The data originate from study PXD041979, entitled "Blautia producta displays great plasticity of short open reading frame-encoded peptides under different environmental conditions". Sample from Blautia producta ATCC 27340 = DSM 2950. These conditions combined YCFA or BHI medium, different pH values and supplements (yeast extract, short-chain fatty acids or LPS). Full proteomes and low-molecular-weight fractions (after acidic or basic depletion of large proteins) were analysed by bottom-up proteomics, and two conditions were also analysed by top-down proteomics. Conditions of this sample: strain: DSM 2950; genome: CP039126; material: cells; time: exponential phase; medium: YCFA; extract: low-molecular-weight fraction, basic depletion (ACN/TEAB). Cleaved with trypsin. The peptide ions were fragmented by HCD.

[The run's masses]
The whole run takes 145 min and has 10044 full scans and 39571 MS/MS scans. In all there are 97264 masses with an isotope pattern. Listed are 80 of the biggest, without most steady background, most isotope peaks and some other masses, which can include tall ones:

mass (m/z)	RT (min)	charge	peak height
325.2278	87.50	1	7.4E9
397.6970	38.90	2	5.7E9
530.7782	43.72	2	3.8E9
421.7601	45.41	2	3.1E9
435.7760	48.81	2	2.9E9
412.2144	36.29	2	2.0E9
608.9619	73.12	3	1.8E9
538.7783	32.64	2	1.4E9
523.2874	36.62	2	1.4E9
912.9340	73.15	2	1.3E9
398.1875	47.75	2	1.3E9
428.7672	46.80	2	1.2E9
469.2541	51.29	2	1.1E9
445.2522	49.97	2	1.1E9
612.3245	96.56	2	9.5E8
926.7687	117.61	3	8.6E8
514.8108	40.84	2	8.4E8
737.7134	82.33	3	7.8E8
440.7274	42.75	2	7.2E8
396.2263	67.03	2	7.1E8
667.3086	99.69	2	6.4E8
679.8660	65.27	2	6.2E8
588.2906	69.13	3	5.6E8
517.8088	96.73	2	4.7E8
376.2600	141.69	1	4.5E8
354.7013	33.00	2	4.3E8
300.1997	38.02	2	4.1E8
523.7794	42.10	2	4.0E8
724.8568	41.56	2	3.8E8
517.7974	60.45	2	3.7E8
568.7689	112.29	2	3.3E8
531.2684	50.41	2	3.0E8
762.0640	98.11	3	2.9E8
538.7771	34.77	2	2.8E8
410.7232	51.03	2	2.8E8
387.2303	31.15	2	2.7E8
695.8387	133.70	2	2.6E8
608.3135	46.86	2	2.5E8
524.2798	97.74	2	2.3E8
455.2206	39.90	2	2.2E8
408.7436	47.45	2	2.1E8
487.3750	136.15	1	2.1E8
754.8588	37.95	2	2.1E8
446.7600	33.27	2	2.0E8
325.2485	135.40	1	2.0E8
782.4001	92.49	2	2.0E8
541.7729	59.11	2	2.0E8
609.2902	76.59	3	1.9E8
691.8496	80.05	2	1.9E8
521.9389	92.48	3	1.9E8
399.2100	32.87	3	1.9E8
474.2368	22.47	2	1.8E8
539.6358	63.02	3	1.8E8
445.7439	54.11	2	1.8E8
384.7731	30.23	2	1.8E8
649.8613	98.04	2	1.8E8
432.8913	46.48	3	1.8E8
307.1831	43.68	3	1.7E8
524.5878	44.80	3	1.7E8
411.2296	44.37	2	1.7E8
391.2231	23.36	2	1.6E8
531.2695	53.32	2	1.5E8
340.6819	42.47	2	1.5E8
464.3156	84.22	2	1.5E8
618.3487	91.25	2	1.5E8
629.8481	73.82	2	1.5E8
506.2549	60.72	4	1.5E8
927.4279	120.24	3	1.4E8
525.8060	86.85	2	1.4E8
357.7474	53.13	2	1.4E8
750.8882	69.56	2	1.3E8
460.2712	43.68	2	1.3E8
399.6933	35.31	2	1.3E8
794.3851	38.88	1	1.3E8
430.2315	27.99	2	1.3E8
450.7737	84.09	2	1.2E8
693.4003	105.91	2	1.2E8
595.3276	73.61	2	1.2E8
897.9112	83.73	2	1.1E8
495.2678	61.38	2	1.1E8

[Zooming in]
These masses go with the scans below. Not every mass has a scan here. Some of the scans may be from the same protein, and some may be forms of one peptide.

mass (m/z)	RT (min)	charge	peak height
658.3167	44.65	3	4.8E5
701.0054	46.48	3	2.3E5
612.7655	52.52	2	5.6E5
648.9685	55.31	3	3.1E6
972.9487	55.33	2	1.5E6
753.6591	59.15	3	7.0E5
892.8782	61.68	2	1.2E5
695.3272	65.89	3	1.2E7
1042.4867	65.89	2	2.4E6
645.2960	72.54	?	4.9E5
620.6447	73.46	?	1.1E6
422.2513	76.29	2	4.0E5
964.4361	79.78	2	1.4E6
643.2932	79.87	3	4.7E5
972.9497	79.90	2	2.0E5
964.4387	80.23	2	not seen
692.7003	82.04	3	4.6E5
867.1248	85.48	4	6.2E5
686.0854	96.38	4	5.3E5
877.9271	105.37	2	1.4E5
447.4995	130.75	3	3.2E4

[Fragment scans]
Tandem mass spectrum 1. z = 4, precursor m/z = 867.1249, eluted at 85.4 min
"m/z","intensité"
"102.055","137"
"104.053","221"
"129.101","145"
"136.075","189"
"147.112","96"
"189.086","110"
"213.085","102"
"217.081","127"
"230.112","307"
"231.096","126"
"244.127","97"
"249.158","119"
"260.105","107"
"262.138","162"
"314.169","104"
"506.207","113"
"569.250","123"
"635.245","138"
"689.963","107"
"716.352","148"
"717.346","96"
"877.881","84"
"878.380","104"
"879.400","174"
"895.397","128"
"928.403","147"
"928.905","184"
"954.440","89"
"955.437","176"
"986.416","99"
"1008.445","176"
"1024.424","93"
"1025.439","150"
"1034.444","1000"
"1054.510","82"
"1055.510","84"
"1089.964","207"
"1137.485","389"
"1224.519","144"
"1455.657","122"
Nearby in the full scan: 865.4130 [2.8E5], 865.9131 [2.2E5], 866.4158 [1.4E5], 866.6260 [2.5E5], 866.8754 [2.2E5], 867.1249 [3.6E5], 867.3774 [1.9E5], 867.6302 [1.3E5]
Candidates:
1. SEEKELYEEMQPDTASDEKAEEFLEEDDK at M+2: 98%
From: Protein GrpE (grpE, A0ABX6JFP7)
Identified fragments:
- 102.055: E immonium
- 104.053: M immonium
- 129.101: y1-H2O
- 136.075: Y immonium
- 147.112: y1
- 189.086: y3++
- 213.085: int. PD
- 217.081: b2
- 244.127: y2-H2O
- 260.105: int. MQ
- 262.138: y2
- 506.207: y4
- 569.250: b9++
- 635.245: y5
- 689.963: y18+++
- 877.881: y15++
- 878.380: y7-NH3
- 879.400: b7
- 895.397: y7
- 928.403: y16++
- 928.905: y16++ isotope
- 1008.445: b8
- 1025.439: y18-H2O++
- 1034.444: y18++
- 1089.964: y19-NH3++
- 1137.485: b9
- 1224.519: y10

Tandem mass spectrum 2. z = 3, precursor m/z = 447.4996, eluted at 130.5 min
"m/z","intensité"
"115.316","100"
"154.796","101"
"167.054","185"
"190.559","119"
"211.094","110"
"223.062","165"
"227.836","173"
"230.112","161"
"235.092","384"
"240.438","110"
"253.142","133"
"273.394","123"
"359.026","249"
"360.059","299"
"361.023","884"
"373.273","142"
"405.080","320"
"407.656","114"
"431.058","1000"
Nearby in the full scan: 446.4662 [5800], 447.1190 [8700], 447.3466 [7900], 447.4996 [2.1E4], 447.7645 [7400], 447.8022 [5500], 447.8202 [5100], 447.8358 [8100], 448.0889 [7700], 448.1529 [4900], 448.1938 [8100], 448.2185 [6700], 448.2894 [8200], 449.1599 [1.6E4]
Candidates: not identified

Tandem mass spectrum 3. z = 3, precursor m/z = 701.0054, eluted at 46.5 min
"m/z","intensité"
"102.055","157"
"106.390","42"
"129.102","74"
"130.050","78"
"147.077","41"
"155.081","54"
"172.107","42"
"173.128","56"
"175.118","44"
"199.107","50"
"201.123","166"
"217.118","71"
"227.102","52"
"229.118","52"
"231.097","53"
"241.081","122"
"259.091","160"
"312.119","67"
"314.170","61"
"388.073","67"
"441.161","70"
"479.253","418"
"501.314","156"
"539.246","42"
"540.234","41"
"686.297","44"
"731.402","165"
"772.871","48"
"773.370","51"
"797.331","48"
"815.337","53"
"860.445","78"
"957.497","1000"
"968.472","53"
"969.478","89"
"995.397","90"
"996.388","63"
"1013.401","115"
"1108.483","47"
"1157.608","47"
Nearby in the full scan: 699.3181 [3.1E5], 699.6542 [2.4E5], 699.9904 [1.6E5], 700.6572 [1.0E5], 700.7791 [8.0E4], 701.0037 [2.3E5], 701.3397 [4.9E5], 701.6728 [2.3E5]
Candidates:
1. QAEEVEEESIPETEPTKR: 99%
From: Phage protein (GXM18_17895, A0ABX6JED9)
Identified fragments:
- 102.055: E immonium
- 172.107: a2
- 173.128: int. SI-CO
- 175.118: y1
- 199.107: int. PT
- 201.123: int. SI
- 227.102: int. PE
- 229.118: int. EV
- 231.097: int. ET
- 241.081: int. EE-H2O
- 259.091: int. EE
- 312.119: b3-NH3
- 441.161: b4-NH3
- 479.253: y8++
- 501.314: y4
- 539.246: b5-H2O
- 540.234: b5-NH3
- 686.297: b6
- 731.402: y6
- 772.871: y13++
- 773.370: y13++ isotope
- 797.331: b7-H2O
- 815.337: b7
- 860.445: y7
- 957.497: y8
- 1013.401: b9-H2O
- 1157.608: y10

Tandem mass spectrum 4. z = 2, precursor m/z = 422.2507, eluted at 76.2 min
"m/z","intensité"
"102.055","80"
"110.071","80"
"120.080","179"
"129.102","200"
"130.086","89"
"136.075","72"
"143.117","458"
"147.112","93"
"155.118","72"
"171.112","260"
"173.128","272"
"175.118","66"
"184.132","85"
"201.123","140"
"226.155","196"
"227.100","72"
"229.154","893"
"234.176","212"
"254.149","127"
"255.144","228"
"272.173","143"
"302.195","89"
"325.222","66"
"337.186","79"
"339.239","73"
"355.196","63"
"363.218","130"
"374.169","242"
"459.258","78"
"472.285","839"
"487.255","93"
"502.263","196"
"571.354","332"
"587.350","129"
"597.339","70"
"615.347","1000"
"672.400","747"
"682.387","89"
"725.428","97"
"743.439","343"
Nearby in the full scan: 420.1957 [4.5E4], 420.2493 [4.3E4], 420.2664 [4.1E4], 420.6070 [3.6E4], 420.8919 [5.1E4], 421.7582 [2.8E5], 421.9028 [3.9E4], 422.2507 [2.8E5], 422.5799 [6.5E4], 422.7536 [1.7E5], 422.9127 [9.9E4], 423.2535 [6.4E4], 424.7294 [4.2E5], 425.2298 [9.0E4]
Candidates:
1. KPEFLPL: 70%
From: Histidinol-phosphatase (GXM18_28160, A0ABX6JJJ2), if the peptide is right
Identified fragments:
- 102.055: E immonium
- 120.080: F immonium
- 226.155: b2
- 229.154: y2
- 337.186: b3-H2O
- 355.196: b3
- 374.169: int. PEF
- 487.255: int. PEFL
- 502.263: b4
- 587.350: a5
- 597.339: b5-H2O
- 615.347: b5
Looks chimeric with: VATVSLPR, charge 2, m/z 421.76; its peaks: b2 171.112, y1 175.118, y2 272.173, y4 472.285, y5 571.354, y6 672.400, y7 743.439

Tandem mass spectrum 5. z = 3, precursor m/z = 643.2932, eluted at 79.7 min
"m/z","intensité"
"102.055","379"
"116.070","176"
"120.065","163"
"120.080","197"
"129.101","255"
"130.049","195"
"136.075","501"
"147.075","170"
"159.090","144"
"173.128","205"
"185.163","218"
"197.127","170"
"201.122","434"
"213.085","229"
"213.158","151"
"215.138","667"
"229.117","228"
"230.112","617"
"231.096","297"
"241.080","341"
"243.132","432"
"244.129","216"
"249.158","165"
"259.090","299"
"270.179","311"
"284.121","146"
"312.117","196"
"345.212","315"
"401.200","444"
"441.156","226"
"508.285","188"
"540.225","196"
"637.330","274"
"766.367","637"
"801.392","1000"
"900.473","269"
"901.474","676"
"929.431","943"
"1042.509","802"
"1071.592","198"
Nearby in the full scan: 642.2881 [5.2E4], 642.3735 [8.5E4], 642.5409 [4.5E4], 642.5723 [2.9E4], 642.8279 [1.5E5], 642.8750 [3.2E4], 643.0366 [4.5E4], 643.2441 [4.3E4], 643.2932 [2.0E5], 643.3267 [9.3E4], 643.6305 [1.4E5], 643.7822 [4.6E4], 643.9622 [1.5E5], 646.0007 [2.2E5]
Candidates:
1. [Gln->pyro-Glu]-QAEEVEEESIPETEPTK: 90%
From: Phage protein (GXM18_17895, A0ABX6JED9)
Identified fragments:
- 102.055: E immonium
- 116.070: y2-NH3++
- 129.101: y1-H2O
- 229.117: y4-NH3++
- 284.121: a3
- 312.117: b3
- 345.212: y3
- 401.200: y7++
- 441.156: b4
- 540.225: b5
- 801.392: y7
Looks chimeric with: EILYEEYGLR, charge 2, m/z 642.83; its peaks: b2 243.132, y4 508.285, y6 766.367, y7 929.431, y8 1042.509

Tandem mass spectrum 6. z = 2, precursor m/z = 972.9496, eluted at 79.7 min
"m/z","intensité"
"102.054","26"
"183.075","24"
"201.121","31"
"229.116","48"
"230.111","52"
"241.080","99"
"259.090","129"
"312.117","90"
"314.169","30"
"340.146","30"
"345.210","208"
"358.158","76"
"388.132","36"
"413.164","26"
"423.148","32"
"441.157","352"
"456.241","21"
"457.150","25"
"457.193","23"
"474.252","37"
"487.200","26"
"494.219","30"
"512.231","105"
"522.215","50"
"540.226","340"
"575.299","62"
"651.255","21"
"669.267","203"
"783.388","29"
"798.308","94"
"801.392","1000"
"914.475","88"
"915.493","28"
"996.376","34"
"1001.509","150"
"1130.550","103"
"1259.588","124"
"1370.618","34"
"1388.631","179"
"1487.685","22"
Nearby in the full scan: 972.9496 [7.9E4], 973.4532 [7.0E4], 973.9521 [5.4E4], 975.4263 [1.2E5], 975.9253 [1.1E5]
Against scan 3, the neutral mass is about 156.11 Da lighter. Moved by the same mass: scan 3's y4 to 345.210 (y3 here), y6 to 575.299 (y5 here), y8 to 801.392 (y7 here), y10 to 1001.509 (y9 here).
Candidates:
1. QAEEVEEESIPETEPTK: 99%
From: Phage protein (GXM18_17895, A0ABX6JED9)
Identified fragments:
- 102.054: E immonium
- 183.075: b2-NH3
- 201.121: int. SI
- 229.116: int. EV
- 241.080: int. EE-H2O
- 259.090: int. EE
- 312.117: b3-NH3
- 340.146: int. EEV-H2O
- 345.210: y3
- 358.158: int. EEV
- 388.132: int. EEE
- 441.157: b4-NH3
- 456.241: y4-H2O
- 474.252: y4
- 487.200: int. EEVE
- 540.226: b5-NH3
- 575.299: y5
- 669.267: b6-NH3
- 783.388: y7-H2O
- 798.308: b7-NH3
- 801.392: y7
- 914.475: y8
- 1001.509: y9
- 1130.550: y10
- 1259.588: y11
- 1370.618: y12-H2O
- 1388.631: y12

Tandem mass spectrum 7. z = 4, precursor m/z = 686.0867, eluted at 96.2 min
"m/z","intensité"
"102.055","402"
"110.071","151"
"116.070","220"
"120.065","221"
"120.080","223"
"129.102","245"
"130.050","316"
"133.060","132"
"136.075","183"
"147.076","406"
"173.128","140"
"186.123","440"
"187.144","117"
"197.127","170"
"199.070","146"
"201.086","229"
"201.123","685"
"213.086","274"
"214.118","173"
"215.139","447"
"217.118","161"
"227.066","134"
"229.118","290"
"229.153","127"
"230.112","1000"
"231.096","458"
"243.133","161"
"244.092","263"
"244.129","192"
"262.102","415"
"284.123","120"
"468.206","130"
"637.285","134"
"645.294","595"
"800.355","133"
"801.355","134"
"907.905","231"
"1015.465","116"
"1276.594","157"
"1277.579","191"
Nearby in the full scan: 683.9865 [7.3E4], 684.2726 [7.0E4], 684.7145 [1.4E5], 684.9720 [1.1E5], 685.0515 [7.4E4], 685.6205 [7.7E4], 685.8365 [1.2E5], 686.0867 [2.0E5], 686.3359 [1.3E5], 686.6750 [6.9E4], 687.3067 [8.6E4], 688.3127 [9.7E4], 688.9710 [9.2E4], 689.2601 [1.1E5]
Candidates:
1. ELGGEILTLGSDAHAPEHIAYDFER at M+1: 60%
From: Histidinol-phosphatase (GXM18_28160, A0ABX6JJJ2), if the peptide is right
Identified fragments:
- 102.055: a1
- 110.071: H immonium
- 120.080: F immonium
- 136.075: Y immonium
- 215.139: a2
- 243.133: b2
- 244.092: int. GGE
- 468.206: b5-H2O
- 800.355: y6
- 801.355: y6 isotope
- 907.905: y16++
- 1276.594: y10

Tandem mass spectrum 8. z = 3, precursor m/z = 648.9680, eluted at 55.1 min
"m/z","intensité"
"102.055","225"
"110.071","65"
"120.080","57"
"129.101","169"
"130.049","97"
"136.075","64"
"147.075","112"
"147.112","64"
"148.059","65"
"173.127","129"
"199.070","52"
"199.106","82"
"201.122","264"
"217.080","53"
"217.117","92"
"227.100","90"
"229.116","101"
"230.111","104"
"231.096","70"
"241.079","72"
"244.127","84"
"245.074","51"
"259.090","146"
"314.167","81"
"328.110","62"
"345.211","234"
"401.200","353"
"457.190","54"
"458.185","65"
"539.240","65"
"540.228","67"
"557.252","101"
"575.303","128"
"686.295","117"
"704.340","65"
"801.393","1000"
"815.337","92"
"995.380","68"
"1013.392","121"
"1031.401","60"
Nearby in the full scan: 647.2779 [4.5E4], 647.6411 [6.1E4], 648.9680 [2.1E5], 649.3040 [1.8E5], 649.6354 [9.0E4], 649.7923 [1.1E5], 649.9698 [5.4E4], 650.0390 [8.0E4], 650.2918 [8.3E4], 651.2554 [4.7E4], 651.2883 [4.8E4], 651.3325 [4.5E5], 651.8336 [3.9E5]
Same neutral mass as scan 6, at another charge, but 25 min earlier. The peaks in common include that scan's y3, y5 and y7.
Candidates:
1. QAEEVEEESIPETEPTK: 99%
From: Phage protein (GXM18_17895, A0ABX6JED9)
Identified fragments:
- 102.055: E immonium
- 129.101: y1-H2O
- 147.112: y1
- 173.127: int. SI-CO
- 199.070: int. ES-H2O
- 199.106: int. PT
- 201.122: int. SI
- 217.080: int. ES
- 227.100: int. PE
- 229.116: y4-NH3++
- 231.096: int. ET
- 241.079: int. EE-H2O
- 259.090: int. EE
- 345.211: y3
- 401.200: y7++
- 457.190: int. PETE
- 458.185: b4
- 539.240: b5-H2O
- 540.228: b5-NH3
- 557.252: b5
- 575.303: y5
- 686.295: b6
- 704.340: y6
- 801.393: y7
- 815.337: b7
- 1013.392: b9-H2O
- 1031.401: b9

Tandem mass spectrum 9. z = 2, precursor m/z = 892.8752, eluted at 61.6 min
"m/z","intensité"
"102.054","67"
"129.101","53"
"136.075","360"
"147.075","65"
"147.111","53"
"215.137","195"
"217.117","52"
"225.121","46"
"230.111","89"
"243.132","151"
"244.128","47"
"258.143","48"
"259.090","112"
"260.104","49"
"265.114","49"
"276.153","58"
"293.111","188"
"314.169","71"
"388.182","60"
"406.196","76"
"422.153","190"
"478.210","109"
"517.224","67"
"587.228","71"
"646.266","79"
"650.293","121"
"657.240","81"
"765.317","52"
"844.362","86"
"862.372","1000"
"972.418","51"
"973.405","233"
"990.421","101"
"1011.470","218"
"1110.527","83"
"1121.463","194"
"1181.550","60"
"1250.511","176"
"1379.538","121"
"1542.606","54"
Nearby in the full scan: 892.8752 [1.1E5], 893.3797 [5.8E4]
Candidates:
1. ELYEEMQPDTASDEK: 90%
From: Protein GrpE (grpE, A0ABX6JFP7)
Identified fragments:
- 102.054: a1
- 129.101: y1-H2O
- 136.075: Y immonium
- 147.111: y1
- 215.137: a2
- 225.121: b2-H2O
- 243.132: b2
- 258.143: y2-H2O
- 259.090: int. EE
- 260.104: int. MQ
- 265.114: int. YE-CO
- 276.153: y2
- 293.111: int. YE
- 388.182: b3-H2O
- 406.196: b3
- 422.153: int. YEE
- 478.210: y4
- 517.224: b4-H2O
- 587.228: int. PDTASD
- 646.266: b5-H2O
- 650.293: y6
- 765.317: y7
- 844.362: y8-H2O
- 862.372: y8
- 972.418: y9-H2O
- 973.405: y9-NH3
- 990.421: y9
- 1121.463: y10
- 1250.511: y11
- 1379.538: y12
- 1542.606: y13

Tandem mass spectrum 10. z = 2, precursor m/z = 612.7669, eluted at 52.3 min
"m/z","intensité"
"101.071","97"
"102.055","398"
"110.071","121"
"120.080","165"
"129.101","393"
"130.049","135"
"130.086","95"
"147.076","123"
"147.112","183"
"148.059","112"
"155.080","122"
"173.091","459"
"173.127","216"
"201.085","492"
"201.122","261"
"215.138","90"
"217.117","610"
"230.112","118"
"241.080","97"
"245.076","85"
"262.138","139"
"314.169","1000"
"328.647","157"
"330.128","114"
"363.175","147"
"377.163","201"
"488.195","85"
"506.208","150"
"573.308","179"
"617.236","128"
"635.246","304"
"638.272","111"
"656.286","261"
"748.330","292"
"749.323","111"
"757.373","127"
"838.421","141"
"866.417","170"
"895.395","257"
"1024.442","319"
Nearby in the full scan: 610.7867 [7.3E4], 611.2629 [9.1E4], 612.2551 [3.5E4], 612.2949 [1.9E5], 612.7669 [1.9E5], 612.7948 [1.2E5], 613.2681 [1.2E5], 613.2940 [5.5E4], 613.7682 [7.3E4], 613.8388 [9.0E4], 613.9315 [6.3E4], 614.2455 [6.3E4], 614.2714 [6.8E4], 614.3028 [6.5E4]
Candidates:
1. AEEFLEEDDK: 99%
From: Protein GrpE (grpE, A0ABX6JFP7)
Identified fragments:
- 102.055: E immonium
- 120.080: F immonium
- 129.101: y1-H2O
- 130.086: y1-NH3
- 147.112: y1
- 173.091: a2
- 201.085: b2
- 262.138: y2
- 330.128: b3
- 377.163: y3
- 488.195: y4-H2O
- 506.208: y4
- 617.236: y5-H2O
- 635.246: y5
- 748.330: y6
- 895.395: y7
- 1024.442: y8

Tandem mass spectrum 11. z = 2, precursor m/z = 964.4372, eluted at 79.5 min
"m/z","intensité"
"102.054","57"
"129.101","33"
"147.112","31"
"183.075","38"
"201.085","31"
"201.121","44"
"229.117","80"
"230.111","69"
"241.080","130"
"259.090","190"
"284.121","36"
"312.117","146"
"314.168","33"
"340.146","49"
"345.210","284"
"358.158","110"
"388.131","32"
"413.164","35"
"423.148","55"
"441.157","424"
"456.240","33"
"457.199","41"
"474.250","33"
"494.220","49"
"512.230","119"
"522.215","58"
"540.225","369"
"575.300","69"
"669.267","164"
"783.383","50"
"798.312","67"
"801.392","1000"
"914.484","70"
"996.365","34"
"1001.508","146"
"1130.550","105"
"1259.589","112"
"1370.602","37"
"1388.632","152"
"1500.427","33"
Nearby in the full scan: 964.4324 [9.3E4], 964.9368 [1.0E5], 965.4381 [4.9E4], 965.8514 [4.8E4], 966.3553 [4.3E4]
The same neutral mass as scan 5, at another charge and at about the same time. Recurring here: that scan's b3, b4, b5, y3 and y7.
Candidates:
1. [Gln->pyro-Glu]-QAEEVEEESIPETEPTK: 99%
From: Phage protein (GXM18_17895, A0ABX6JED9)
Identified fragments:
- 102.054: E immonium
- 129.101: y1-H2O
- 147.112: y1
- 183.075: b2
- 201.085: int. AE
- 201.121: int. SI
- 229.117: int. EV
- 241.080: int. EE-H2O
- 259.090: int. EE
- 284.121: a3
- 312.117: b3
- 340.146: int. EEV-H2O
- 345.210: y3
- 358.158: int. EEV
- 388.131: int. EEE
- 413.164: a4
- 423.148: b4-H2O
- 441.157: b4
- 456.240: y4-H2O
- 474.250: y4
- 512.230: a5
- 522.215: b5-H2O
- 540.225: b5
- 575.300: y5
- 669.267: b6
- 783.383: y7-H2O
- 798.312: b7
- 801.392: y7
- 914.484: y8
- 996.365: b9-H2O
- 1001.508: y9
- 1130.550: y10
- 1259.589: y11
- 1388.632: y12

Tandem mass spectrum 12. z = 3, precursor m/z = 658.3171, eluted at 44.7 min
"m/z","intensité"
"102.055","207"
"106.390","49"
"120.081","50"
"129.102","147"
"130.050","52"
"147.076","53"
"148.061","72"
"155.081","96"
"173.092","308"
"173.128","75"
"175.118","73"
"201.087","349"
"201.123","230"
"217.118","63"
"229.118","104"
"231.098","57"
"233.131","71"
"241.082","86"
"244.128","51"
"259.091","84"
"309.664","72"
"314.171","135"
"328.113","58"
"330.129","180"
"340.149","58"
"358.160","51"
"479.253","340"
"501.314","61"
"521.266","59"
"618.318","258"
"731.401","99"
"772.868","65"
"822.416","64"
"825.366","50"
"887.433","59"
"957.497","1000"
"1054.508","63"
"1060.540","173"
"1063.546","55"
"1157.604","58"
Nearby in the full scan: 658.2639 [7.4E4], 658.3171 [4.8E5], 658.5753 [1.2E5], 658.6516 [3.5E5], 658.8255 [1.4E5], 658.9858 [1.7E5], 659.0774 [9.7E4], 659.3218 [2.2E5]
Relative to scan 3, the neutral mass is about 128.06 Da lighter. The peaks in common include that scan's y1, y4, y6, y8, y8++, y10 and y13++.
Candidates:
1. AEEVEEESIPETEPTKR: 99%
From: Phage protein (GXM18_17895, A0ABX6JED9)
Identified fragments:
- 102.055: E immonium
- 173.092: a2
- 173.128: int. SI-CO
- 175.118: y1
- 201.087: b2
- 201.123: int. SI
- 229.118: int. EV
- 231.098: int. ET
- 241.082: int. EE-H2O
- 259.091: int. EE
- 330.129: b3
- 340.149: int. EEV-H2O
- 358.160: int. EEV
- 479.253: y8++
- 501.314: y4
- 731.401: y6
- 772.868: y13++
- 822.416: y14++
- 957.497: y8
- 1157.604: y10

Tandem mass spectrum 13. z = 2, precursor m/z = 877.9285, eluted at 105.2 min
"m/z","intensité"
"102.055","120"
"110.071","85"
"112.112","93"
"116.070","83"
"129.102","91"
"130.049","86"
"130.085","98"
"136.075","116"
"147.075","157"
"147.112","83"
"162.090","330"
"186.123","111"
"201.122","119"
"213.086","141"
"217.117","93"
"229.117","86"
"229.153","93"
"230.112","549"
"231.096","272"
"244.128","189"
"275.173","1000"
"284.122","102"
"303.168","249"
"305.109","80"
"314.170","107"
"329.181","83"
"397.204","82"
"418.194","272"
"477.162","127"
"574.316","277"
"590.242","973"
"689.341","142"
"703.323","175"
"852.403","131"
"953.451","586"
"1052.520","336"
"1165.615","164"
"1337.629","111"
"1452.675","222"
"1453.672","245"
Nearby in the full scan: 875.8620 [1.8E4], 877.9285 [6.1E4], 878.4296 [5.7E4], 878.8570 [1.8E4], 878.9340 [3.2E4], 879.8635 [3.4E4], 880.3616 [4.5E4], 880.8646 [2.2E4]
Candidates: unidentified

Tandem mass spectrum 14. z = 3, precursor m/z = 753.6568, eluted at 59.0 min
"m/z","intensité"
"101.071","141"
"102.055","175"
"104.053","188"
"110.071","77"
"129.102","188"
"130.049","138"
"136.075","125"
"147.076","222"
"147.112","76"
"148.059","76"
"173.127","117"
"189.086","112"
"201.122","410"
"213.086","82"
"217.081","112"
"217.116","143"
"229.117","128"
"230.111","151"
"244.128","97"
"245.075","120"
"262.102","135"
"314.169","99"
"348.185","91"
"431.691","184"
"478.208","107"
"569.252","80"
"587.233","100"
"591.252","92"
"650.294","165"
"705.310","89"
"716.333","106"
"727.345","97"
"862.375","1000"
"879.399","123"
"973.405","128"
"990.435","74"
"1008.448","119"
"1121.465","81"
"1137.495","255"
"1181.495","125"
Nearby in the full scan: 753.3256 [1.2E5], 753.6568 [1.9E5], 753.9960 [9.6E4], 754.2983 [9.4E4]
Candidates:
1. SEEKELYEEMQPDTASDEK at M+1: 98%
From: Protein GrpE (grpE, A0ABX6JFP7)
Identified fragments:
- 101.071: Q immonium
- 102.055: E immonium
- 104.053: M immonium
- 129.102: y1-H2O
- 136.075: Y immonium
- 147.112: y1
- 189.086: a2
- 213.086: int. PD
- 217.081: b2
- 245.075: int. DE
- 431.691: y8++
- 478.208: y4
- 569.252: b9++
- 650.294: y6
- 716.333: b6
- 862.375: y8
- 879.399: b7
- 973.405: y9-NH3
- 990.435: y9
- 1008.448: b8
- 1121.465: y10
- 1137.495: b9

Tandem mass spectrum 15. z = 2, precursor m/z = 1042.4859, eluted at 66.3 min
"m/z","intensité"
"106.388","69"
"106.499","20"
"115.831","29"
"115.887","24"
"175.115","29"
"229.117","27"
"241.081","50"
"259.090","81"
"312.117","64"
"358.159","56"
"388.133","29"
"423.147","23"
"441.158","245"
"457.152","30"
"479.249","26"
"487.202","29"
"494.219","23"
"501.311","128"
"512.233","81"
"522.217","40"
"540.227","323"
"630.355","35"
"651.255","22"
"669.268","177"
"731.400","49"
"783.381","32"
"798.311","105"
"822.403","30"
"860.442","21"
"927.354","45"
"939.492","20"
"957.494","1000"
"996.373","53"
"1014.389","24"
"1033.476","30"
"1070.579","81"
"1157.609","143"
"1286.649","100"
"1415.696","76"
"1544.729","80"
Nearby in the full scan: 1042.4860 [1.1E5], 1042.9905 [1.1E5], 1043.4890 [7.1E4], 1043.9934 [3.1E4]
Compared with scan 3, the neutral mass is about 17.04 Da lighter. The peaks in common include scan 3's y4, y6, y7, y8 and y10. Shifted by that mass: scan 3's b6 to 669.268, b7 to 798.311.
Candidates:
1. [Gln->pyro-Glu]-QAEEVEEESIPETEPTKR: 99%
From: Phage protein (GXM18_17895, A0ABX6JED9)
Identified fragments:
- 229.117: int. EV
- 241.081: int. EE-H2O
- 259.090: int. EE
- 312.117: b3
- 358.159: int. EEV
- 388.133: int. EEE
- 423.147: b4-H2O
- 441.158: b4
- 487.202: int. EEVE
- 501.311: y4
- 512.233: a5
- 522.217: b5-H2O
- 540.227: b5
- 630.355: y5
- 651.255: b6-H2O
- 669.268: b6
- 731.400: y6
- 798.311: b7
- 822.403: y14++
- 860.442: y7
- 927.354: b8
- 939.492: y8-H2O
- 957.494: y8
- 996.373: b9-H2O
- 1014.389: b9
- 1033.476: prec-H2O++
- 1070.579: y9
- 1157.609: y10
- 1286.649: y11
- 1415.696: y12
- 1544.729: y13

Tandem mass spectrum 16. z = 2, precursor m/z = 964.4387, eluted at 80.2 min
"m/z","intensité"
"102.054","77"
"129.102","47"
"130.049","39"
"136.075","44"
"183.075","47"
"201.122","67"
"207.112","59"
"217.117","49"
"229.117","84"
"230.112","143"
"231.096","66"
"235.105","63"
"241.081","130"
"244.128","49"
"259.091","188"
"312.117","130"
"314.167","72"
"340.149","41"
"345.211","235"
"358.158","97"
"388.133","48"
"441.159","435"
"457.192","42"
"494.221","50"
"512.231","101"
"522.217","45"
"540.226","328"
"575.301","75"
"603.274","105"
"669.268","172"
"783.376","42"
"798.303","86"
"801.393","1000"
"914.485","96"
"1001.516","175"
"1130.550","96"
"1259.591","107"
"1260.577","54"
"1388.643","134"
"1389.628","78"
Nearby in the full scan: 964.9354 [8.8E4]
The same precursor as scan 11. Shared peaks include that scan's y3, y5, y7, y8, y9, y10, y11 and y12.
Candidates:
1. [Gln->pyro-Glu]-QAEEVEEESIPETEPTK: 99%
From: Phage protein (GXM18_17895, A0ABX6JED9)
Identified fragments:
- 102.054: E immonium
- 129.102: y1-H2O
- 183.075: b2
- 201.122: int. SI
- 229.117: int. EV
- 231.096: int. ET
- 241.081: int. EE-H2O
- 259.091: int. EE
- 312.117: b3
- 340.149: int. EEV-H2O
- 345.211: y3
- 358.158: int. EEV
- 388.133: int. EEE
- 441.159: b4
- 457.192: int. PETE
- 512.231: a5
- 522.217: b5-H2O
- 540.226: b5
- 575.301: y5
- 669.268: b6
- 783.376: y7-H2O
- 798.303: b7
- 801.393: y7
- 914.485: y8
- 1001.516: y9
- 1130.550: y10
- 1259.591: y11
- 1388.643: y12

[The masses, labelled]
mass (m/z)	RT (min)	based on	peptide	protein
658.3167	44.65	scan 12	AEEVEEESIPETEPTKR	Phage protein (A0ABX6JED9)
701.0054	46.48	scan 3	QAEEVEEESIPETEPTKR	Phage protein (A0ABX6JED9)
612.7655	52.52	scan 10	AEEFLEEDDK	grpE
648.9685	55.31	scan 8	QAEEVEEESIPETEPTK	Phage protein (A0ABX6JED9)
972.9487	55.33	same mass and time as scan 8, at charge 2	QAEEVEEESIPETEPTK	Phage protein (A0ABX6JED9)
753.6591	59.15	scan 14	SEEKELYEEMQPDTASDEK at M+1	grpE
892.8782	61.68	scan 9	ELYEEMQPDTASDEK	grpE
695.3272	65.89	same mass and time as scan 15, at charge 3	[Gln->pyro-Glu]-QAEEVEEESIPETEPTKR	Phage protein (A0ABX6JED9)
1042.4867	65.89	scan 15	[Gln->pyro-Glu]-QAEEVEEESIPETEPTKR	Phage protein (A0ABX6JED9)
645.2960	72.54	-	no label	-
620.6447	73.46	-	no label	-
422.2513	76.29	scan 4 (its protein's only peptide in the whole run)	KPEFLPL (uncertain)	Histidinol-phosphatase (A0ABX6JJJ2), if the peptide is right (rests on one peptide)
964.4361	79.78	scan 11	[Gln->pyro-Glu]-QAEEVEEESIPETEPTK	Phage protein (A0ABX6JED9)
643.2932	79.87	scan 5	[Gln->pyro-Glu]-QAEEVEEESIPETEPTK	Phage protein (A0ABX6JED9)
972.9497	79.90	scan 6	QAEEVEEESIPETEPTK	Phage protein (A0ABX6JED9)
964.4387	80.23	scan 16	[Gln->pyro-Glu]-QAEEVEEESIPETEPTK	Phage protein (A0ABX6JED9)
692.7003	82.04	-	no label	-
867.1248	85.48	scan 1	SEEKELYEEMQPDTASDEKAEEFLEEDDK at M+2	grpE
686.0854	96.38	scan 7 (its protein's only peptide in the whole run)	ELGGEILTLGSDAHAPEHIAYDFER at M+1 (uncertain)	Histidinol-phosphatase (A0ABX6JJJ2), if the peptide is right (rests on one peptide)
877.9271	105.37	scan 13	no label	-
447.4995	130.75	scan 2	no label	-

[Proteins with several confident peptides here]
- Scans 1, 9, 10 and 14: 4 peptides of Protein GrpE (grpE, A0ABX6JFP7). These scans cover residues 2-30 of its 224 residues.
- Scans 3, 5, 6, 8, 11, 12, 15 and 16: 3 peptides of Phage protein (GXM18_17895, A0ABX6JED9). These scans cover residues 35-52 of its 60 residues.